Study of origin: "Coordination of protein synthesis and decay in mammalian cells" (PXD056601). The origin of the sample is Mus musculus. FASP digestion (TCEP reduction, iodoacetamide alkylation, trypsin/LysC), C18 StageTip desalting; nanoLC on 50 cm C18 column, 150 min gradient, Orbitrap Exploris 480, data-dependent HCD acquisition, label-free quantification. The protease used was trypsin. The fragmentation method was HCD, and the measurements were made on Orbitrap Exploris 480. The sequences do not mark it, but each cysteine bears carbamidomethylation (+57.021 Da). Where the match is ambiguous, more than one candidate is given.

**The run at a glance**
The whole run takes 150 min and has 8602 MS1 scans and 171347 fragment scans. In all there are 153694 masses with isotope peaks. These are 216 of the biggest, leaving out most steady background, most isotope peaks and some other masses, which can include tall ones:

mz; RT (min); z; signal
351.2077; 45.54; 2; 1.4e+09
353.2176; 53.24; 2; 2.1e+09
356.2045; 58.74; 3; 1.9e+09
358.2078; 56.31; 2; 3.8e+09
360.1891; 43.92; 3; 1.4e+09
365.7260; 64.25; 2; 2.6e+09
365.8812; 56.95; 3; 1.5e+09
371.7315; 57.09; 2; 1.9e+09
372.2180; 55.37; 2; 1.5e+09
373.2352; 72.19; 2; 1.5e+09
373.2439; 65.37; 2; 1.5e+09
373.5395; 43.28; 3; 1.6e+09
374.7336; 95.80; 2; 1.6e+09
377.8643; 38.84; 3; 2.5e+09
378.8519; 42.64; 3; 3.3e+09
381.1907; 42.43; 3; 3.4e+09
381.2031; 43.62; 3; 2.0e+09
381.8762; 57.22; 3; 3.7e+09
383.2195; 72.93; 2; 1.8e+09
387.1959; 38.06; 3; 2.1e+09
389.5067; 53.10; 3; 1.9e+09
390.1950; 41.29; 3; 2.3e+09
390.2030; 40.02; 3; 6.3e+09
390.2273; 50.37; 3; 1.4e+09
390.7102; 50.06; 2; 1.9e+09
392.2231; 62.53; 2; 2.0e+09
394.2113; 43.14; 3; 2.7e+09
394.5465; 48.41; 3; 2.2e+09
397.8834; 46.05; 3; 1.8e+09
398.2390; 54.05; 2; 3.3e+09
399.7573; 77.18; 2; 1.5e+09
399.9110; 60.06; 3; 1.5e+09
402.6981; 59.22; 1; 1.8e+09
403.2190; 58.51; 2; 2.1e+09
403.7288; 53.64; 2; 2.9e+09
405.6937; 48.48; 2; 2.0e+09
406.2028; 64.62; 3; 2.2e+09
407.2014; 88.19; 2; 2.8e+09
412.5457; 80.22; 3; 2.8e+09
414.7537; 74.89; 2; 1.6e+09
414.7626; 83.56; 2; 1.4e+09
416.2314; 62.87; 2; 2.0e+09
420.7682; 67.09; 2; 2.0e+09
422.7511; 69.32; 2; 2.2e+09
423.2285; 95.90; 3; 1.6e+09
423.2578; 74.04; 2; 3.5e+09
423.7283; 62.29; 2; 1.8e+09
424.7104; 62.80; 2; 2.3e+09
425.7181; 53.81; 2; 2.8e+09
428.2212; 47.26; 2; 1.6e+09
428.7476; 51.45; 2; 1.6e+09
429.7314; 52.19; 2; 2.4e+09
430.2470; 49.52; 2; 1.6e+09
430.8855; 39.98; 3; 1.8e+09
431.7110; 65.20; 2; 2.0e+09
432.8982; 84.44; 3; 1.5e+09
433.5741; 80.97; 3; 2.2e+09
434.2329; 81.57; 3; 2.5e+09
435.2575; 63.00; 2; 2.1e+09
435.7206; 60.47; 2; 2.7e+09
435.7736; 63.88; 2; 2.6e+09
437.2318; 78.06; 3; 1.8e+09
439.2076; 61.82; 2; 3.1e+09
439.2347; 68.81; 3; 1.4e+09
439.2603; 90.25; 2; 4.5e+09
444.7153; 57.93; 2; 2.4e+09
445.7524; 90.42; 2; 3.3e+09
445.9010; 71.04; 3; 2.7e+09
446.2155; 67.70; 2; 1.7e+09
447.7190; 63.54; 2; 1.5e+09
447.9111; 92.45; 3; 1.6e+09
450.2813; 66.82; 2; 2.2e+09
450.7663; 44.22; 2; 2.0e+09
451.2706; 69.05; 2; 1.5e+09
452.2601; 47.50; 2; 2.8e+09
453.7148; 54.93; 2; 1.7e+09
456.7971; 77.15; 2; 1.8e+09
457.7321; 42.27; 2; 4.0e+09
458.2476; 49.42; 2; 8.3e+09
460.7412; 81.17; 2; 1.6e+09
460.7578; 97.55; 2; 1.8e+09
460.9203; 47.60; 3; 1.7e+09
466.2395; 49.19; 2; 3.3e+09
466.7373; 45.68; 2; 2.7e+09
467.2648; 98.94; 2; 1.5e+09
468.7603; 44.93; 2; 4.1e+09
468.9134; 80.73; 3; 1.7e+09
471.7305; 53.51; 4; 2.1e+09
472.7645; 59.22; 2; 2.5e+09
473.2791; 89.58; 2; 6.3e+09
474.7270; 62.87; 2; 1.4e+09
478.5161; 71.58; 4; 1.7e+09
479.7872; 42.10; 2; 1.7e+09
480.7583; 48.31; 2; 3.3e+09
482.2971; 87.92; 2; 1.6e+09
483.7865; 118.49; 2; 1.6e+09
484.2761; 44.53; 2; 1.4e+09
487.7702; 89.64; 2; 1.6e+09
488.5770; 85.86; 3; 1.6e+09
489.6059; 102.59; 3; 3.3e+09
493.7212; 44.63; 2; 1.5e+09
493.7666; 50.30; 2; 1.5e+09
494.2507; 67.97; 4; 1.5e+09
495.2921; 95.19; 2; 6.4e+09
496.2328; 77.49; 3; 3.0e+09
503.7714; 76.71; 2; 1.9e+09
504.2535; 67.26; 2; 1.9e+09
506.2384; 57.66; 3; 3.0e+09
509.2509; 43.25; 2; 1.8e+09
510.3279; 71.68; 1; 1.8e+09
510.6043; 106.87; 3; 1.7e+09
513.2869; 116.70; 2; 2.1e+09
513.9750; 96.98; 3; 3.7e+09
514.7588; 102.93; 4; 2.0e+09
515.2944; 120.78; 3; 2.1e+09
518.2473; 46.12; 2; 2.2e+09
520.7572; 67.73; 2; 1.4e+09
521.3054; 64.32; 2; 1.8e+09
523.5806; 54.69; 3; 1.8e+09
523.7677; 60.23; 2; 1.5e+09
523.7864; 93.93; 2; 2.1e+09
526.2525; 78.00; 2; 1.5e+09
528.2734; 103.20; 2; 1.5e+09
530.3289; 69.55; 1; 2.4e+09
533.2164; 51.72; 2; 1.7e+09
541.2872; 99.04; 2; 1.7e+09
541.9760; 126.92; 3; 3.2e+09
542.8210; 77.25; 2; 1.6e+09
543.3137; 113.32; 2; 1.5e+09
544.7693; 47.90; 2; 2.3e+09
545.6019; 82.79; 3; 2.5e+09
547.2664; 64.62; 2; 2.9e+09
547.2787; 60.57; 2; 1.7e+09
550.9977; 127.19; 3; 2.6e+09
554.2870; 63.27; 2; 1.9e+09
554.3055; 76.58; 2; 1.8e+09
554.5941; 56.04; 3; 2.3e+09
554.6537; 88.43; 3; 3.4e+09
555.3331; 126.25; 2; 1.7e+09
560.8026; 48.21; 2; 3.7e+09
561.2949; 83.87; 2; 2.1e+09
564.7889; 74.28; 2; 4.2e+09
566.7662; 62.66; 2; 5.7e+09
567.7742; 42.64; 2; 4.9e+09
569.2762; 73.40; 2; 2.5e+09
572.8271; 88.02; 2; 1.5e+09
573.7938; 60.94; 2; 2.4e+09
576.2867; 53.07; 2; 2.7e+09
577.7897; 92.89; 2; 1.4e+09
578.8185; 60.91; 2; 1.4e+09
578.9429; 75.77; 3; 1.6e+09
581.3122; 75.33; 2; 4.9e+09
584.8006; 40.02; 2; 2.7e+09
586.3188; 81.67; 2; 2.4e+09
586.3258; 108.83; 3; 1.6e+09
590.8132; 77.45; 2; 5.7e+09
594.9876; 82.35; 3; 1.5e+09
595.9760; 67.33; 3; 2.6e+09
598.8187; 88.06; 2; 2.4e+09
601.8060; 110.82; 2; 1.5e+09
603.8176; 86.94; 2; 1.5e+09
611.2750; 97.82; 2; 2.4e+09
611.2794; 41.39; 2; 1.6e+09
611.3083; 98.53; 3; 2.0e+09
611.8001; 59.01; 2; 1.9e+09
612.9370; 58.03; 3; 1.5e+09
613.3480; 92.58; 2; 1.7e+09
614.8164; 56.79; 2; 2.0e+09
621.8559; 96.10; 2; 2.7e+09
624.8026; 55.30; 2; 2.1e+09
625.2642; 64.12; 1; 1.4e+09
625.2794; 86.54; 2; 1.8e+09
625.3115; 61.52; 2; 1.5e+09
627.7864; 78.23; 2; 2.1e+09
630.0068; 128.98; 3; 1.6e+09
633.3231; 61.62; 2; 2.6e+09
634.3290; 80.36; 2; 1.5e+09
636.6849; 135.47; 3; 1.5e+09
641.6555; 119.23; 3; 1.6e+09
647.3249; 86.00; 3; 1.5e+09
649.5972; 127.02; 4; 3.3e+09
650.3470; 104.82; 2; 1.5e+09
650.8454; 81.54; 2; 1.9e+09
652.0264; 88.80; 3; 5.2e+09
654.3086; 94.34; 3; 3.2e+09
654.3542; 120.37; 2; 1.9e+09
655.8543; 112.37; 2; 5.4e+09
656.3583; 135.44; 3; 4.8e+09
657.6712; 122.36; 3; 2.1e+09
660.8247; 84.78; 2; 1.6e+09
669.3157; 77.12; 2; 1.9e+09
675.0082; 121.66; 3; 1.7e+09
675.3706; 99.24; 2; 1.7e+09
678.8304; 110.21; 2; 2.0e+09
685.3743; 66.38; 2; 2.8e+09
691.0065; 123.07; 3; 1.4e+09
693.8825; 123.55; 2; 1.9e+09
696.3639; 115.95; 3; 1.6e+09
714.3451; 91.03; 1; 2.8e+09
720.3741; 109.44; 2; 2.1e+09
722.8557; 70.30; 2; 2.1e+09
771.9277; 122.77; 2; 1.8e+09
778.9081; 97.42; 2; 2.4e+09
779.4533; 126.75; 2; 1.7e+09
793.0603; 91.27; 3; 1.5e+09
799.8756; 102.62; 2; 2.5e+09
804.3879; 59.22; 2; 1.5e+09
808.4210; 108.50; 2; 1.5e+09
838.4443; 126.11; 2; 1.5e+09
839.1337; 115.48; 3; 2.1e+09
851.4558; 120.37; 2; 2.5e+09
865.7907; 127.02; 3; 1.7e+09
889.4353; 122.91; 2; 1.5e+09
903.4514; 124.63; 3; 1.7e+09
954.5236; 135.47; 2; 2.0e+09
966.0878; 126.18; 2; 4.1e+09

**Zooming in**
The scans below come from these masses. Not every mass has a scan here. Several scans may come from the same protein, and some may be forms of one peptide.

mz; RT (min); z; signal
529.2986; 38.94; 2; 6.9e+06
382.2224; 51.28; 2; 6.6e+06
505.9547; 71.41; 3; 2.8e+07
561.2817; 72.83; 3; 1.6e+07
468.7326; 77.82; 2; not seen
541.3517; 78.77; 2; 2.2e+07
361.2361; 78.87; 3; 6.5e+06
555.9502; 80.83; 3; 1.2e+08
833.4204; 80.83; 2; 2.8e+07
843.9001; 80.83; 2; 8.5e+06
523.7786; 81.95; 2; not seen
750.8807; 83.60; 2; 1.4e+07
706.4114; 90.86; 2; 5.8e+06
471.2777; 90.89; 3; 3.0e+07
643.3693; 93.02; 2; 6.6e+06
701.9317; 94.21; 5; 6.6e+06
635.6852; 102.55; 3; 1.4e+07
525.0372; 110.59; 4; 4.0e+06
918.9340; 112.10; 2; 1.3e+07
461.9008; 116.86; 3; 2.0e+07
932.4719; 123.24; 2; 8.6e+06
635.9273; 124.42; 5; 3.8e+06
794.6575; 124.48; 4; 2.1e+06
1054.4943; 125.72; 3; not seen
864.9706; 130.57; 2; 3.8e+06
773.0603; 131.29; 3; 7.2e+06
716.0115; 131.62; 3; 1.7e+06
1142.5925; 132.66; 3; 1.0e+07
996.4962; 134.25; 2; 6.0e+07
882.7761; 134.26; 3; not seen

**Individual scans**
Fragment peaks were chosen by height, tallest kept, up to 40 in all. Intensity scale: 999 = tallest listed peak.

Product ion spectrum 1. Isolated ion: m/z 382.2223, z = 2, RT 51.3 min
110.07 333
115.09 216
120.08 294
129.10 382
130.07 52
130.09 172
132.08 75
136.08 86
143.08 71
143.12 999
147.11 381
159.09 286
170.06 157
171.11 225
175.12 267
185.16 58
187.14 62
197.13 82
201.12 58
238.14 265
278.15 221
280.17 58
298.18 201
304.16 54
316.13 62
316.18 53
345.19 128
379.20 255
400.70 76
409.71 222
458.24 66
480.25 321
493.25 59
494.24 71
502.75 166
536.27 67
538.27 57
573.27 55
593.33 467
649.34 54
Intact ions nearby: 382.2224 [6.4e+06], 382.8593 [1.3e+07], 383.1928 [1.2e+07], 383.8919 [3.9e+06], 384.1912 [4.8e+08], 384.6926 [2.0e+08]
Likeliest peptide: AVITTMK
Match confidence: almost certain
Peak labels:
143.12 a2
593.33 y5
129.10 y1-H2O
147.11 y1
480.25 y4
379.20 y3
171.11 b2
278.15 y2
298.18 int ITT-H2O
130.09 y1-NH3
316.18 int ITT

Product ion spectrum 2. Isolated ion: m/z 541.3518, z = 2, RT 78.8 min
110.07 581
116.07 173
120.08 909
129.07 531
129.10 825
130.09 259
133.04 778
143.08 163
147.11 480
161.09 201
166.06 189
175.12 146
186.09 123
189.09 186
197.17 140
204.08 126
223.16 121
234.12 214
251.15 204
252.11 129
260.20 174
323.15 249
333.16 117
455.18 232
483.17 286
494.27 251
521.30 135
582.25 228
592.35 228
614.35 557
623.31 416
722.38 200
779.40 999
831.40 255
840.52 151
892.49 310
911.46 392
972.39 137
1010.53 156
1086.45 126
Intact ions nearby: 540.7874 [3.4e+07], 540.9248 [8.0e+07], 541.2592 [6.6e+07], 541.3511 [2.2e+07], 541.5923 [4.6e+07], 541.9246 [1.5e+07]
Likeliest peptide: KILLLEAGPK
Match confidence: highly likely
Peak labels:
129.10 y1-H2O
614.35 y6
147.11 y1
130.09 y1-NH3
840.52 y8

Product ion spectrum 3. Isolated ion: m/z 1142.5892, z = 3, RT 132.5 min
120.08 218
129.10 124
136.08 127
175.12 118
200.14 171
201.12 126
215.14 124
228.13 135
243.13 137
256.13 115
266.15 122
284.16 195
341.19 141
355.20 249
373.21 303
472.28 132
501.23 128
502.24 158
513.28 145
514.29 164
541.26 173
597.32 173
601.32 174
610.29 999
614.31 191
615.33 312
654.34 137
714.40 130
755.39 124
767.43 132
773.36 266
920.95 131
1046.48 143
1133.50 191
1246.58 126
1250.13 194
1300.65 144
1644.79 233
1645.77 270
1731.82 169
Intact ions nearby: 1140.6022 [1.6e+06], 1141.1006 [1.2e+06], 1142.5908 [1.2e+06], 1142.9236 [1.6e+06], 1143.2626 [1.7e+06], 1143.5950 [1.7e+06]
Likeliest peptide: VTTAVELITPISAGDLLSPDSVLSCLYPGDHGK
Match confidence: highly likely
Peak labels:
610.29 y6
373.21 b4
1645.77 y15 isotope
773.36 y7
355.20 b4-H2O
1644.79 y15
284.16 b3-H2O
1133.50 y10
601.32 b6
541.26 int PISAGD
1731.82 y16
1046.48 y9
243.13 int EL
472.28 b5
714.40 b7
136.08 immonium Y
201.12 b2
1246.58 y11
129.10 y1-H2O
215.14 int IT

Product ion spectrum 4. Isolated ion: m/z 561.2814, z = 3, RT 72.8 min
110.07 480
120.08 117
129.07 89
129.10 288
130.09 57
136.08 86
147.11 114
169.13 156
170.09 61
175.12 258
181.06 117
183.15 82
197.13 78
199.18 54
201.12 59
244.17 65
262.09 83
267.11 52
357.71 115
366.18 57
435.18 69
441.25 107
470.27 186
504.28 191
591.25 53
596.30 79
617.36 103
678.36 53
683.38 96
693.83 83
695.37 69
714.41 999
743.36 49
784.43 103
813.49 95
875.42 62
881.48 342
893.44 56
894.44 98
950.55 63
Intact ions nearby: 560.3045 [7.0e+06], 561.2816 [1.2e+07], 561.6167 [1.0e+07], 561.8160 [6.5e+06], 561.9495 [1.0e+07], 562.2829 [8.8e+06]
Likeliest peptide: NM[Oxidation]QNVEHVPLTLDR
Match confidence: almost certain
Peak labels:
714.41 y6
110.07 immonium H
175.12 y1
504.28 y4
169.13 int VP-CO
357.71 y6 2+
617.36 y5
813.49 y7
262.09 b2
197.13 int VP
435.18 b7 2+
950.55 y8
366.18 int VEH
267.11 int EH

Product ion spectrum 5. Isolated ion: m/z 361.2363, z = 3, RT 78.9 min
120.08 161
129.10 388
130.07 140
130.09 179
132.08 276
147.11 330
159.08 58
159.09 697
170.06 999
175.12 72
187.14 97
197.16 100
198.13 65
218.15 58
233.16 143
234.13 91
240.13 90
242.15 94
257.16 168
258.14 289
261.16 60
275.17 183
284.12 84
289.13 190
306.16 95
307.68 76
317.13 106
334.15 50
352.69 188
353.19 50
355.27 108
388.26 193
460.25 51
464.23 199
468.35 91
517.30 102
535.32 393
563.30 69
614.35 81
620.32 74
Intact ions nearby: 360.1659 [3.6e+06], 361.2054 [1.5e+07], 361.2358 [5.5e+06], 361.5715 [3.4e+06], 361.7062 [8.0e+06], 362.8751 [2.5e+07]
Likeliest peptide: KILLLEAGPK
Match confidence: highly likely
Peak labels:
129.10 y1-H2O
147.11 y1
130.09 y1-NH3
355.27 b3
468.35 b4
614.35 y6
307.68 y6 2+

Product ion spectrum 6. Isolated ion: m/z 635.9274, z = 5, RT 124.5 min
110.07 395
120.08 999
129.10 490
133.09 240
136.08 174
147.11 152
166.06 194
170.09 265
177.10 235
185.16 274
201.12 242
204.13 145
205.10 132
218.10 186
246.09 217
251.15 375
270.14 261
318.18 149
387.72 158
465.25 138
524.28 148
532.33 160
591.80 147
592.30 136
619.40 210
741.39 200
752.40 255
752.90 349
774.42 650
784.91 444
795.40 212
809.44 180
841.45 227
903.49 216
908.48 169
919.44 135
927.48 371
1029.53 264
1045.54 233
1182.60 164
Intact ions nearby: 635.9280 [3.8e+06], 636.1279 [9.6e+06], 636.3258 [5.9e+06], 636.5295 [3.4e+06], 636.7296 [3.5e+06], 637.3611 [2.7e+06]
Likeliest peptide: IHPLAGQGVNMGFGDISSLVHHLSTAAFNGK
Match confidence: almost certain
Peak labels:
120.08 immonium F
774.42 b8
129.10 y1-H2O
784.91 y15 2+
110.07 immonium H
251.15 b2
927.48 y18 2+
1029.53 y20 2+
201.12 int IS
1045.54 y10
841.45 y16 2+
246.09 int NM
795.40 y8
741.39 y14 2+
218.10 int NM-CO
908.48 y9
1182.60 y11
532.33 b5
387.72 b8 2+
147.11 y1
318.18 y3
524.28 int PLAGQG
591.80 y11 2+
204.13 y2
465.25 y4
205.10 int GF

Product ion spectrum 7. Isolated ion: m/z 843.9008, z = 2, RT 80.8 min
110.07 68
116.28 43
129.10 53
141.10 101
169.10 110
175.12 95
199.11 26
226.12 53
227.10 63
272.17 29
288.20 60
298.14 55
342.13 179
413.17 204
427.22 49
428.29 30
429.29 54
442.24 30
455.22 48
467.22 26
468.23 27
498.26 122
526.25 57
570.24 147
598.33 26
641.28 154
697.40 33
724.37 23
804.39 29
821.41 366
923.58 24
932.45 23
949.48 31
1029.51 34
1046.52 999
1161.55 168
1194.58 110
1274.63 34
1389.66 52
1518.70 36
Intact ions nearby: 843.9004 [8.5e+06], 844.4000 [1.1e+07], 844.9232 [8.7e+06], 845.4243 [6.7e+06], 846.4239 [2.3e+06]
Likeliest peptide: APEDIDPQPGSYEIR
Match confidence: almost certain
Peak labels:
1046.52 y9
821.41 y7
413.17 b4
342.13 int PED
1161.55 y10
641.28 b6
570.24 int PEDID
498.26 a5
169.10 b2
141.10 a2
175.12 y1
227.10 int PE
288.20 y2
526.25 b5
298.14 b3
226.12 int PQ
1389.66 y12
455.22 int PEDI
1518.70 y13
1274.63 y11
1029.51 y9-NH3
949.48 y8
804.39 y7-NH3
199.11 int PE-CO
467.22 int PQPGS
724.37 y6
932.45 y8-NH3

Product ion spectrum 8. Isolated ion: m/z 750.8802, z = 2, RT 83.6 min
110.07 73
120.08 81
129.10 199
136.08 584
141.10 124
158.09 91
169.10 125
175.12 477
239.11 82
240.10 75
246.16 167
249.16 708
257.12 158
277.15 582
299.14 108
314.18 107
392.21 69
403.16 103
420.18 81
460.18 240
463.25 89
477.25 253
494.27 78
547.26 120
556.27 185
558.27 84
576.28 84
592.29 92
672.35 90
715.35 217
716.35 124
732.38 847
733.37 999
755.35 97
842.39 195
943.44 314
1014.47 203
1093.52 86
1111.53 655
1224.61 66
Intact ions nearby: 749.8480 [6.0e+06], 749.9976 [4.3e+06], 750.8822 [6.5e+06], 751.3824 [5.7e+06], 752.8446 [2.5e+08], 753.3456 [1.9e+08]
Likeliest peptide: LYLPATSYEASGTK
Match confidence: almost certain
Peak labels:
249.16 a2
1111.53 y11
136.08 immonium Y
277.15 b2
943.44 y9
1014.47 y10
129.10 y1-H2O
842.39 y8
556.27 y11 2+
169.10 int PA
141.10 int PA-CO
547.26 y11-H2O 2+
755.35 y7
592.29 y6
463.25 y5
1093.52 y11-H2O
392.21 y4
1224.61 y12

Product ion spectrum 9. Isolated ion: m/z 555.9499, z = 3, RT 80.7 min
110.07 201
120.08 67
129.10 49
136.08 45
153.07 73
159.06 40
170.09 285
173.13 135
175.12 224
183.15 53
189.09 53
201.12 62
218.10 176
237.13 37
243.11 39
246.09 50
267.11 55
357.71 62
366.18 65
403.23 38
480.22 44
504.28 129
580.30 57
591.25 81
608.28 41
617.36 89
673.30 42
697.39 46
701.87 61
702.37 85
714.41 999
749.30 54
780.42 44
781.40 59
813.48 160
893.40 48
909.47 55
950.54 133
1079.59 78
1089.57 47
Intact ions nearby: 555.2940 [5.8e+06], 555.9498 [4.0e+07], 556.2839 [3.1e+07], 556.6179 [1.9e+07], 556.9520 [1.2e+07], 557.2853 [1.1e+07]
Against scan 4, the neutral mass is about 15.99 Da lighter. Recurring here: that scan's y1, y4, y5, y6, y6 2+, y7 and y8. Moved by the same mass: scan 4's b2 to 246.09.
Likeliest peptide: NMQNVEHVPLTLDR
Match confidence: almost certain
Peak labels:
714.41 y6
175.12 y1
110.07 immonium H
218.10 a2
813.48 y7
950.54 y8
504.28 y4
617.36 y5
702.37 y12-NH3 2+
1079.59 y9
366.18 int VEH
357.71 y6 2+
701.87 y12-H2O 2+
267.11 int EH
246.09 b2
697.39 y6-NH3
480.22 int NVEH
243.11 int QN
403.23 y3
237.13 int HV

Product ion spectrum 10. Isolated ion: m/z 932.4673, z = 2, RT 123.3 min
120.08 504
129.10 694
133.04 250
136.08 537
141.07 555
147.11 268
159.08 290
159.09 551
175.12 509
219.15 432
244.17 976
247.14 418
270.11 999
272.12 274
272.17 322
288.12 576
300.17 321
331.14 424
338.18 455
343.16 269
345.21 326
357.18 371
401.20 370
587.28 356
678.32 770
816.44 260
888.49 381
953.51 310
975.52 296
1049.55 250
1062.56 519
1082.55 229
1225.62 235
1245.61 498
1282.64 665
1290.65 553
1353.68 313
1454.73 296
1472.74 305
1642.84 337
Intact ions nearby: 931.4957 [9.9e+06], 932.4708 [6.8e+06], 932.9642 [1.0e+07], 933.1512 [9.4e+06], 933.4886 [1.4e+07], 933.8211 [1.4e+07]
Likeliest peptide: VFYTAGYSSPFQLLDR
Match confidence: almost certain
Peak labels:
1282.64 y11
136.08 immonium Y
1062.56 y9
175.12 y1
120.08 immonium F
219.15 a2
247.14 b2
888.49 y7
1353.68 y12
975.52 y8
1454.73 y13
272.12 int SSP
1225.62 y10

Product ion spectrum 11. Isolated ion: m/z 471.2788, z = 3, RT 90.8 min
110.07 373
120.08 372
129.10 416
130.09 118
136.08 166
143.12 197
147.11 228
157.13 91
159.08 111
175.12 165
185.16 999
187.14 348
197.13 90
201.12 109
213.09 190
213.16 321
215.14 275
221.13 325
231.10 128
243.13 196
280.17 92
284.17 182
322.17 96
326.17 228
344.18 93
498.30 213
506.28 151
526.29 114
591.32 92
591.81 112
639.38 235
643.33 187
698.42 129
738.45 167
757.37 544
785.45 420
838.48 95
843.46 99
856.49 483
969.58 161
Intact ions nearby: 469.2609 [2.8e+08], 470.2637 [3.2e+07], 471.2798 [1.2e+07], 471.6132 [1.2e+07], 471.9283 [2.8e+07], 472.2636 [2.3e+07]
Likeliest peptide: VLETLASSLHTLK
Match confidence: highly likely
Peak labels:
185.16 a2
856.49 y8
785.45 y7
129.10 y1-H2O
110.07 immonium H
187.14 int TL-CO
213.16 b2
215.14 int TL
326.17 int LET-H2O
147.11 y1
498.30 y4
243.13 int LE
213.09 int ET-H2O
969.58 y9
698.42 y6
231.10 int ET
130.09 y1-NH3
526.29 b10 2+
591.81 y11-NH3 2+
159.08 int AS
201.12 int SL
838.48 y8-H2O
344.18 int LET
197.13 int TL-H2O

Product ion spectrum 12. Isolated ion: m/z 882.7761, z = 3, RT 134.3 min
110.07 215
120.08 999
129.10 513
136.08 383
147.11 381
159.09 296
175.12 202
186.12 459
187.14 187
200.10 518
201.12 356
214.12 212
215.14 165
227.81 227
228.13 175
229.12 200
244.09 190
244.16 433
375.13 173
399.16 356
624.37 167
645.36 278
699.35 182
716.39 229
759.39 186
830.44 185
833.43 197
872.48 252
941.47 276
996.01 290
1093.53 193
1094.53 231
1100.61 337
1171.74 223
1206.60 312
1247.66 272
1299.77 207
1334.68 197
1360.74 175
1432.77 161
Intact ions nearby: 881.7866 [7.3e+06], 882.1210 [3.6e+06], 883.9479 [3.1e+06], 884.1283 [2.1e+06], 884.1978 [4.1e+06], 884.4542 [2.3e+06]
Likeliest peptide: VGMDSTTVNYFALFEVINHSFVR
Match confidence: highly likely
Peak labels:
120.08 immonium F
129.10 a2
136.08 immonium Y
1247.66 y10
872.48 y7
716.39 y12 2+
110.07 immonium H
175.12 y1
759.39 y6
1360.74 y11

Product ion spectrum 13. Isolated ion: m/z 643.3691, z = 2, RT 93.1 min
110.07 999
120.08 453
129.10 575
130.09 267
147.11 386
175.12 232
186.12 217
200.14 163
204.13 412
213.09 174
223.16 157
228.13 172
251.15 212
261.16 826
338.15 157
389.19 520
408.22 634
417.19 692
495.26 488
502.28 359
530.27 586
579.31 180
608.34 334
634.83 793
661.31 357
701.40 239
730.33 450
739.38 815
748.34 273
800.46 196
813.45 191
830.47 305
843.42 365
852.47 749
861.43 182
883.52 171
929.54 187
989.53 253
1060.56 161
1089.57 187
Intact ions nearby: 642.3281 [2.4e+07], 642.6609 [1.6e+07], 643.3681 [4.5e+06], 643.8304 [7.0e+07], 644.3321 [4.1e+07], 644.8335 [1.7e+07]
Likeliest peptide: LVCLVTGAPSIR
Match confidence: highly likely
Peak labels:
701.40 y7
175.12 y1
800.46 y8

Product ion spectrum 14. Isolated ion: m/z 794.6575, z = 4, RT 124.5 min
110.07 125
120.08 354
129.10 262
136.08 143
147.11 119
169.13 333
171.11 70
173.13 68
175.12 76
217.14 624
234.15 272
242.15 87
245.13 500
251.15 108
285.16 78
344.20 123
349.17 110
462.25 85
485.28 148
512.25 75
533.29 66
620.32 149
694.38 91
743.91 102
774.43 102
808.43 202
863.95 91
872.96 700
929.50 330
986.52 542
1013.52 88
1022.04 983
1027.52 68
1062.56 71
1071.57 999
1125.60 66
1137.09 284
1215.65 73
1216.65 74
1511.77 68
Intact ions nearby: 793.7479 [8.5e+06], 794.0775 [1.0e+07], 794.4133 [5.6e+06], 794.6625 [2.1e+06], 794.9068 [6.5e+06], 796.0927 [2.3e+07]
The same neutral mass as scan 6, in a different charge state and at about the same time. Shared peaks include that scan's b2, b8 and y1.
Likeliest peptide: IHPLAGQGVNMGFGDISSLVHHLSTAAFNGK
Match confidence: about even
Other possibilities: ASSSTETQLQRIIRDLQDAATELSHEFK as its M+1 isotope (less likely)
Peak labels under the best match:
120.08 immonium F
129.10 y1-H2O
110.07 immonium H
147.11 y1
251.15 b2
774.43 b8
1027.52 y10-H2O

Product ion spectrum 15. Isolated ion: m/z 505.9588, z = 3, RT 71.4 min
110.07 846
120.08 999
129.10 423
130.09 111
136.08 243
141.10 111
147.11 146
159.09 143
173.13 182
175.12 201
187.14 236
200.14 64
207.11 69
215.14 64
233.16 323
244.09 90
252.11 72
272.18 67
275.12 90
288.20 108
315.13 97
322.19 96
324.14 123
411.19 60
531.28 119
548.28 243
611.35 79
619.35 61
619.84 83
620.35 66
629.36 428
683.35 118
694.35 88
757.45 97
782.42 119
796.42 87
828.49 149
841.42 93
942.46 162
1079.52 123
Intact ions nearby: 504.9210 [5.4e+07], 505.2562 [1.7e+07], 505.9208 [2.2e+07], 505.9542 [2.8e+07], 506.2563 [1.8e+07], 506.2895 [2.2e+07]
Likeliest peptide: FLQDALAKPQGTVK
Match confidence: highly likely
Peak labels:
120.08 immonium F
629.36 y6
129.10 y1-H2O
233.16 a2
828.49 y8
147.11 y1
130.09 y1-NH3
757.45 y7
315.13 int QDA
619.84 y12-NH3 2+
611.35 y6-H2O
619.35 y12-H2O 2+

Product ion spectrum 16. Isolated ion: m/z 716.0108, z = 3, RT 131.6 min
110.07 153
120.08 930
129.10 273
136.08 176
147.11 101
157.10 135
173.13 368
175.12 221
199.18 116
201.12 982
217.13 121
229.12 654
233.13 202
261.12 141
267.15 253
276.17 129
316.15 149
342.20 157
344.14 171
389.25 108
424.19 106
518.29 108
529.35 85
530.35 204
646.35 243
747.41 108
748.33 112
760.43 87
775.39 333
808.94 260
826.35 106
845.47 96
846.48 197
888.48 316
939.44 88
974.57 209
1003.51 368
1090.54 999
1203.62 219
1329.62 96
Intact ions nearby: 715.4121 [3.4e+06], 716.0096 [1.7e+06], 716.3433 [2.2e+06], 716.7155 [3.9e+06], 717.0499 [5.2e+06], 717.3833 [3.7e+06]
Likeliest peptide: FFPYYVYNIIGGLDEEGK and a sodium ion in place of a proton (+21.982 Da), position not fixed by the fragments
Match confidence: about even
Peak labels:
120.08 immonium F
129.10 y1-H2O
267.15 a2
136.08 immonium Y
826.35 y8
147.11 y1
1329.62 y12
939.44 y9

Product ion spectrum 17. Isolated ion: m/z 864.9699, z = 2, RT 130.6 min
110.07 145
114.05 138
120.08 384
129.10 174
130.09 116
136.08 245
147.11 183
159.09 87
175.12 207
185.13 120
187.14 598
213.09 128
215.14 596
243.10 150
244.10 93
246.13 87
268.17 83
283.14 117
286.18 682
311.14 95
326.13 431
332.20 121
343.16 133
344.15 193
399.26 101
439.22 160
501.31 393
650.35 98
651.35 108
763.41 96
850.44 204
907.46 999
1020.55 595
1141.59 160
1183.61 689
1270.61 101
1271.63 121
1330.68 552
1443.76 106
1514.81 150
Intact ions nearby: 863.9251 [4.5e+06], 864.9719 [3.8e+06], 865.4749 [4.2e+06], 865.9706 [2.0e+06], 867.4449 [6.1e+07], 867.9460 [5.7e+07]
Likeliest peptide: TIALFYLGSFDNIVR
Match confidence: almost certain
Peak labels:
907.46 y8
1183.61 y10
286.18 b3
187.14 a2
215.14 b2
1020.55 y9
1330.68 y11
501.31 y4
120.08 immonium F
136.08 immonium Y
175.12 y1
850.44 y7
1514.81 y13
343.16 int DNI
332.20 int ALF
185.13 int IA
283.14 int FY-CO
1443.76 y12
399.26 b4
763.41 y6
311.14 int FY
268.17 b3-H2O

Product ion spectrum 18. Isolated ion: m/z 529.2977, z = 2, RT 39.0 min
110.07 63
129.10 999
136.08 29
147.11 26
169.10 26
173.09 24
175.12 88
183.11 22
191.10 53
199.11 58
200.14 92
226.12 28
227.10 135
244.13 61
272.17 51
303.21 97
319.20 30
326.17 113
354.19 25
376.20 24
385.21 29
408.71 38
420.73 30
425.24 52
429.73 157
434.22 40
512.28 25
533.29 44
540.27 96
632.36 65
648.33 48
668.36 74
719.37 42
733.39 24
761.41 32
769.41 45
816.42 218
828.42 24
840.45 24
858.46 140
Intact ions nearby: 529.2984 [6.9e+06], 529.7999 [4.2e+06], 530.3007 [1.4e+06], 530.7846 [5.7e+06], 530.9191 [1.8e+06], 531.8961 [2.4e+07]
Likeliest peptide: AKPEVVDKTA
Match confidence: almost certain
Peak labels:
429.73 y8 2+
858.46 y8
326.17 int PEV
540.27 int PEVVD
200.14 b2
668.36 int PEVVDK
632.36 y6
191.10 y2
425.24 b8-H2O 2+
533.29 y5
434.22 y4
761.41 y7
420.73 y8-H2O 2+
319.20 y3
173.09 y2-H2O
840.45 y8-H2O
183.11 b2-NH3

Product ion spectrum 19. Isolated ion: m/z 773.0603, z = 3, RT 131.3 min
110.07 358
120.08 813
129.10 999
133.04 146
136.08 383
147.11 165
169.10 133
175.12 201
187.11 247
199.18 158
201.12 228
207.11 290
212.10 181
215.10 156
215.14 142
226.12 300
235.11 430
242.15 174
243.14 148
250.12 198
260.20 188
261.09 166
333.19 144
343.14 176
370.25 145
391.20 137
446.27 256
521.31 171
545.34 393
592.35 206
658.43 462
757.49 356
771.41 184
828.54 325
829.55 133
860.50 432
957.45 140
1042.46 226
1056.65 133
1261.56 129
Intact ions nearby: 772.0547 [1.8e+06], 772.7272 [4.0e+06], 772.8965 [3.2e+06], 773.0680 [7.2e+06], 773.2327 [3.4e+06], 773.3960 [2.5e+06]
Likeliest peptide: no confident match
Seems to contain ions of: SFVPNMIGGASQADLAVLVISAR (3+, m/z 772.75): y1 175.12, b2 235.11, y4 446.27, y5 545.34, y6 658.43, y7 757.49, y8 828.54

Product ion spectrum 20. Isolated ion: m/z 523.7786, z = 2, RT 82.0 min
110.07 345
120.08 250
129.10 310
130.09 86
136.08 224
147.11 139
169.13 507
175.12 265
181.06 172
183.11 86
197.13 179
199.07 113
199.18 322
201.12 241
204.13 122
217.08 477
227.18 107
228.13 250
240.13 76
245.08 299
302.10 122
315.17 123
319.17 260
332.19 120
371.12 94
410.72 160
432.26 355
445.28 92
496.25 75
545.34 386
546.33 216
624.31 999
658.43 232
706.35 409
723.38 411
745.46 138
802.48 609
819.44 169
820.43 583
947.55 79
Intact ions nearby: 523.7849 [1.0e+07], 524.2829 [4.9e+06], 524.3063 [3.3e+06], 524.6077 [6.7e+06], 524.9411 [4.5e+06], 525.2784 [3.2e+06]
Likeliest peptide: DEGSLLLGSR
Match confidence: almost certain
Peak labels:
802.48 y8
217.08 a2
545.34 y5
432.26 y4
245.08 b2
175.12 y1
319.17 y3
658.43 y6
745.46 y7
302.10 b3
371.12 b4-H2O

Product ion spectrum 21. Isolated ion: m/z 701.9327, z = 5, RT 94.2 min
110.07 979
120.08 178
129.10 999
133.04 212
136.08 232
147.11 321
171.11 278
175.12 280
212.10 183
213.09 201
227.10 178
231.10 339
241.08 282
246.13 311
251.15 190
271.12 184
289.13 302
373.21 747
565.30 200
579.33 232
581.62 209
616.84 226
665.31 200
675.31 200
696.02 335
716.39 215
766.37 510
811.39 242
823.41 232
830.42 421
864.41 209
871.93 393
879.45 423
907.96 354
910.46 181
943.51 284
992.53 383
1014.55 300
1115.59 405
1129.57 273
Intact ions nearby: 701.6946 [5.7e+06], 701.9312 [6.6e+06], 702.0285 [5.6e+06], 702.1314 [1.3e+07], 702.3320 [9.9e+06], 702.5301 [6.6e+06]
Likeliest peptide: EESPTELESAHHPFTAPNSSDIHLLYTEPEK
Match confidence: highly likely
Peak labels:
129.10 y1-H2O
110.07 immonium H
373.21 y3
879.45 y7
871.93 y15 2+
992.53 y8
231.10 a2
147.11 y1
241.08 b2-H2O
136.08 immonium Y
823.41 y14 2+
581.62 y15 3+
565.30 y9 2+
251.15 int IH
212.10 int PN
120.08 immonium F
227.10 int EP
Further peaks fit a co-eluting peptide: CKTDAVEALTALNHYQIR (3+, m/z 701.69): y1 175.12, b2 289.13, y4 579.33, b6 675.31, y5 716.39, y6 830.42, y7 943.51, y8 1014.55, y9 1115.59

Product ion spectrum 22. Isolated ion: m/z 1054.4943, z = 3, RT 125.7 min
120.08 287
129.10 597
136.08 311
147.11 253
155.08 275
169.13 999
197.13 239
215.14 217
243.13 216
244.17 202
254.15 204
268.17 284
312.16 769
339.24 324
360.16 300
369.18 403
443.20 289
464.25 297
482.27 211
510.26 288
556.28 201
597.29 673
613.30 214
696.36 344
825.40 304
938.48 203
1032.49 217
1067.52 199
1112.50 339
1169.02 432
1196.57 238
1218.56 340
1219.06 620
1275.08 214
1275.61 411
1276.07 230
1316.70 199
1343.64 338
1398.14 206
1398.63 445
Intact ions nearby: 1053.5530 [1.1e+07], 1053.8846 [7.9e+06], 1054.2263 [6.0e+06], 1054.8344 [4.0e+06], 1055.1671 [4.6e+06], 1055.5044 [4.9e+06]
Likeliest peptide: LGPVDMLVNCAGTSMSGKFEELEVSSFEK
Match confidence: almost certain
Peak labels:
169.13 int PV-CO
312.16 int PVD
597.29 y5
1219.06 y22 2+ isotope
129.10 y1-H2O
1398.63 b14-NH3
1169.02 y21 2+
369.18 int GPVD
696.36 y6
1218.56 y22 2+
1112.50 b21 2+
1343.64 y11
825.40 y7
360.16 int DML
464.25 b5-H2O
443.20 int PVDM
510.26 y4
120.08 immonium F
268.17 b3
155.08 int GP
147.11 y1
197.13 int PV
1196.57 y10
215.14 int EL-CO
243.13 int EL
613.30 b6
482.27 b5
1398.14 y25 2+
254.15 int GPV
938.48 y8
556.28 int PVDML
1067.52 y9

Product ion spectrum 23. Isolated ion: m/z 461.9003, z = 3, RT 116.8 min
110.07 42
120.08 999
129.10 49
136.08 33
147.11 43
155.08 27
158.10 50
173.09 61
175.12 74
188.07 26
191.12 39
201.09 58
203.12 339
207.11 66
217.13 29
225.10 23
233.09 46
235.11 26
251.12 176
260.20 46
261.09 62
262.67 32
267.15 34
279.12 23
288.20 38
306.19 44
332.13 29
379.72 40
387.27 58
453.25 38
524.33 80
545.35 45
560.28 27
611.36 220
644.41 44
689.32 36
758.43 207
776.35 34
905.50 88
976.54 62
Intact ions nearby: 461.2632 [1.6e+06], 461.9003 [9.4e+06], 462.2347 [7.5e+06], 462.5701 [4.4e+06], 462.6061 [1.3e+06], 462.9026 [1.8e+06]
Likeliest peptide: FMEAFFSHVLR
Match confidence: almost certain
Peak labels:
120.08 immonium F
611.36 y5
758.43 y6
251.12 a2
905.50 y7
524.33 y4
175.12 y1
207.11 int FS-CO
261.09 int ME
976.54 y8
173.09 int EA-CO
201.09 int EA
387.27 y3
233.09 int ME-CO
306.19 y5 2+
110.07 immonium H
379.72 y6 2+
453.25 y7 2+
288.20 y2
262.67 y4 2+
332.13 int MEA
235.11 int FS
225.10 int SH
279.12 b2

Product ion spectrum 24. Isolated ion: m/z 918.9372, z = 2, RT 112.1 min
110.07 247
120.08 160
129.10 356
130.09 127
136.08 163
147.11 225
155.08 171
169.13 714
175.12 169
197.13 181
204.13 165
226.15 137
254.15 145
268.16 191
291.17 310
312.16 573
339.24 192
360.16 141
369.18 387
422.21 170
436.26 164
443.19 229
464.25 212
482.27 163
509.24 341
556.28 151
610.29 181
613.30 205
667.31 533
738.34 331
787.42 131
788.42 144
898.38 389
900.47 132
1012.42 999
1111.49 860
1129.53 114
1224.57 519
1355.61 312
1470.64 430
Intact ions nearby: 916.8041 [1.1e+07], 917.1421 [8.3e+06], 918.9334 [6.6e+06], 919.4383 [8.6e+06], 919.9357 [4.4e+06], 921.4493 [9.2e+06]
Against scan 22, this peptide measures about 1324.60 Da lighter. Shared peaks include that scan's b3, b5, b6 and y1.
Likeliest peptide: LGPVDMLVNCAGTSMSGK
Match confidence: almost certain
Peak labels:
1012.42 y10
1111.49 y11
169.13 int PV-CO
312.16 int PVD
667.31 y7
1224.57 y12
1470.64 y14
898.38 y9
369.18 int GPVD
129.10 y1-H2O
509.24 y5
738.34 y8
1355.61 y13
291.17 y3
443.19 int PVDM
147.11 y1
464.25 b5-H2O
613.30 b6
268.16 b3
610.29 y6
197.13 int PV
155.08 int GP
422.21 y4
204.13 y2
482.27 b5
556.28 int PVDML
254.15 int GPV
360.16 int DML
130.09 y1-NH3

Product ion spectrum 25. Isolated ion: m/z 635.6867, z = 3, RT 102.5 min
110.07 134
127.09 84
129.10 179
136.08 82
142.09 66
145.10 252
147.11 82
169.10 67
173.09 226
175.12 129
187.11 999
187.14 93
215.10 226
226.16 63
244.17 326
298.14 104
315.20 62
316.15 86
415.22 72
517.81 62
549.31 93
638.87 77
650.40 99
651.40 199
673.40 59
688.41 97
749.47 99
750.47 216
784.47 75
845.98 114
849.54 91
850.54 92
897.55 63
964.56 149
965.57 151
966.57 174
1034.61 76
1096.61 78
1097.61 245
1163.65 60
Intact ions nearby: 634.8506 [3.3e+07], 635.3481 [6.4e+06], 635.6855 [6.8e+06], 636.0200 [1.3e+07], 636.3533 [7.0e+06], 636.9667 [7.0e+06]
Likeliest peptide: DVDSLVIEHIQVNKAPK
Match confidence: almost certain
Peak labels:
187.11 a2
244.17 y2
215.10 b2
129.10 y1-H2O
110.07 immonium H
845.98 y15 2+
298.14 int DSL-H2O
688.41 y12 2+
316.15 int DSL
147.11 y1
638.87 y11 2+
1034.61 y9
784.47 y7
415.22 int VDSL
169.10 int AP
226.16 y2-H2O
897.55 y8
315.20 y3
517.81 y9 2+
1163.65 y10

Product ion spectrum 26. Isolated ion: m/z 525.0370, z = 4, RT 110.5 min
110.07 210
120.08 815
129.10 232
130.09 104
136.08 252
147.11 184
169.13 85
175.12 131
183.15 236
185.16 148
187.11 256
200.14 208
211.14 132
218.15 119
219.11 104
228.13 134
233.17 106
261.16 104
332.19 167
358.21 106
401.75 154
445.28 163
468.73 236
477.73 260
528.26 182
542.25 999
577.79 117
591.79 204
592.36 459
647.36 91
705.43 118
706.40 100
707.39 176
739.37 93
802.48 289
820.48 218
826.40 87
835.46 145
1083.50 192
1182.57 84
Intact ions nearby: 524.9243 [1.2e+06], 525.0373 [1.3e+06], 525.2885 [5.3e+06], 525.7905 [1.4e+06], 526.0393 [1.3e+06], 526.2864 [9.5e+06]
Likeliest peptide: FAVHHFSQEVLPIFLNAK
Match confidence: almost certain
Peak labels:
542.25 b9 2+
120.08 immonium F
802.48 y7
477.73 b8 2+
468.73 b8-H2O 2+
183.15 int LP-CO
129.10 y1-H2O
110.07 immonium H
200.14 y2-H2O
591.79 b10 2+
1083.50 b9
147.11 y1
332.19 y3
445.28 y4
401.75 y7 2+
228.13 int LN
211.14 int LP
218.15 y2
705.43 y6
358.21 int PIF
233.17 int IF-CO
130.09 y1-NH3
261.16 int IF
219.11 b2
739.37 b6
826.40 b7
1182.57 b10

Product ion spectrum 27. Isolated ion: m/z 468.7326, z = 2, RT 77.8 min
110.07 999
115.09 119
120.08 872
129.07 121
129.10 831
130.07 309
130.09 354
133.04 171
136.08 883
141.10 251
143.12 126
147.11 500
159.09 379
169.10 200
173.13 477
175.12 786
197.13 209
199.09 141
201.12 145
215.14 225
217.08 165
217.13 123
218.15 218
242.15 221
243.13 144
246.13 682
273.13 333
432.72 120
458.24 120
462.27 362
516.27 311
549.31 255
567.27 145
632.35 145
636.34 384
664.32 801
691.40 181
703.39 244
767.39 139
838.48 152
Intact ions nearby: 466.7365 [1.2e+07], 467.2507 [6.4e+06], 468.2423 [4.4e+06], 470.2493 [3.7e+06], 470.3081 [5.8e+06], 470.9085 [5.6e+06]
Likeliest peptide: NWSSPFAK
Match confidence: almost certain
Peak labels:
120.08 immonium F
129.10 y1-H2O
147.11 y1
636.34 y6
159.09 immonium W
462.27 y4
130.09 y1-NH3
273.13 a2
549.31 y5
218.15 y2
201.12 y2-NH3

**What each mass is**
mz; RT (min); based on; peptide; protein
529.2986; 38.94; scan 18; AKPEVVDKTA; Kdsr
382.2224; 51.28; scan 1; AVITTMK; Kdsr
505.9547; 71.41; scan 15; FLQDALAKPQGTVK; Dars2
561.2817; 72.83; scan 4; NM[Oxidation]QNVEHVPLTLDR; Psmb1
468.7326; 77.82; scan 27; NWSSPFAK; Dars2
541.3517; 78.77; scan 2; KILLLEAGPK; Coq6
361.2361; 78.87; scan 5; KILLLEAGPK; Coq6
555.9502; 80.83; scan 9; NMQNVEHVPLTLDR; Psmb1
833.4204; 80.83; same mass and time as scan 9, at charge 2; NMQNVEHVPLTLDR; Psmb1
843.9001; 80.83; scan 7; APEDIDPQPGSYEIR; Hebp2
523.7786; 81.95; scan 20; DEGSLLLGSR; Lrrc41
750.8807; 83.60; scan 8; LYLPATSYEASGTK; Lrrc41
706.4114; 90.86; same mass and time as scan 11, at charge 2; VLETLASSLHTLK; Lrrc41
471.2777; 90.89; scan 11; VLETLASSLHTLK; Lrrc41
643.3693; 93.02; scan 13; LVCLVTGAPSIR; Dars2
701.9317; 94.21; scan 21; EESPTELESAHHPFTAPNSSDIHLLYTEPEK; Dars2
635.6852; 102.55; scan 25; DVDSLVIEHIQVNKAPK; Rpl17
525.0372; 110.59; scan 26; FAVHHFSQEVLPIFLNAK; Dars2
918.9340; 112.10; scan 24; LGPVDMLVNCAGTSMSGK; Kdsr
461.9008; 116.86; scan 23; FMEAFFSHVLR; Lrrc41
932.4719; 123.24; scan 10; VFYTAGYSSPFQLLDR; Hebp2
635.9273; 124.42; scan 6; IHPLAGQGVNMGFGDISSLVHHLSTAAFNGK; Coq6
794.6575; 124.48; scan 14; IHPLAGQGVNMGFGDISSLVHHLSTAAFNGK (uncertain); Coq6, if the peptide is right
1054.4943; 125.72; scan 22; LGPVDMLVNCAGTSMSGKFEELEVSSFEK; Kdsr
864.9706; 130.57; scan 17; TIALFYLGSFDNIVR; Kdsr
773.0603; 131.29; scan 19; not assigned; -
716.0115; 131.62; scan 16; FFPYYVYNIIGGLDEEGK with a sodium ion in place of a proton (+21.982 Da) (unlocalised) (only a guess); Psmb1, if the peptide is right
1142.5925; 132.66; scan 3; VTTAVELITPISAGDLLSPDSVLSCLYPGDHGK; Thoc5
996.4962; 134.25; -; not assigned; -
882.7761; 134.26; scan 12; VGMDSTTVNYFALFEVINHSFVR; Snx27

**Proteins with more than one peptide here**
- Scans 1, 17, 18, 22 and 24: 5 peptides of 3-ketodihydrosphingosine reductase (Kdsr, Q6GV12). These scans cover residues 112-140, 155-161, 302-316 and 323-332 of its 332 residues.
- Scans 2, 5 and 6: 2 peptides of Ubiquinone biosynthesis monooxygenase COQ6, mitochondrial (Coq6, Q8R1S0). These scans cover residues 72-81 and 379-409 of its 476 residues. Scan 14 may belong here too.
- Scans 7 and 10: 2 peptides of Heme-binding protein 2 (Hebp2, Q9WU63). These scans cover residues 27-41 and 173-188 of its 205 residues.
- Scans 8, 11, 20 and 23: 4 peptides of Leucine-rich repeat-containing protein 41 (Lrrc41, Q8K1C9). These scans cover residues 128-138, 187-199, 278-287 and 340-353 of its 807 residues.
- Scans 13, 15, 21, 26 and 27: 5 peptides of Aspartate--tRNA ligase, mitochondrial (Dars2, Q8BIP0). These scans cover residues 354-367, 389-406, 408-415, 490-520 and 587-598 of its 653 residues.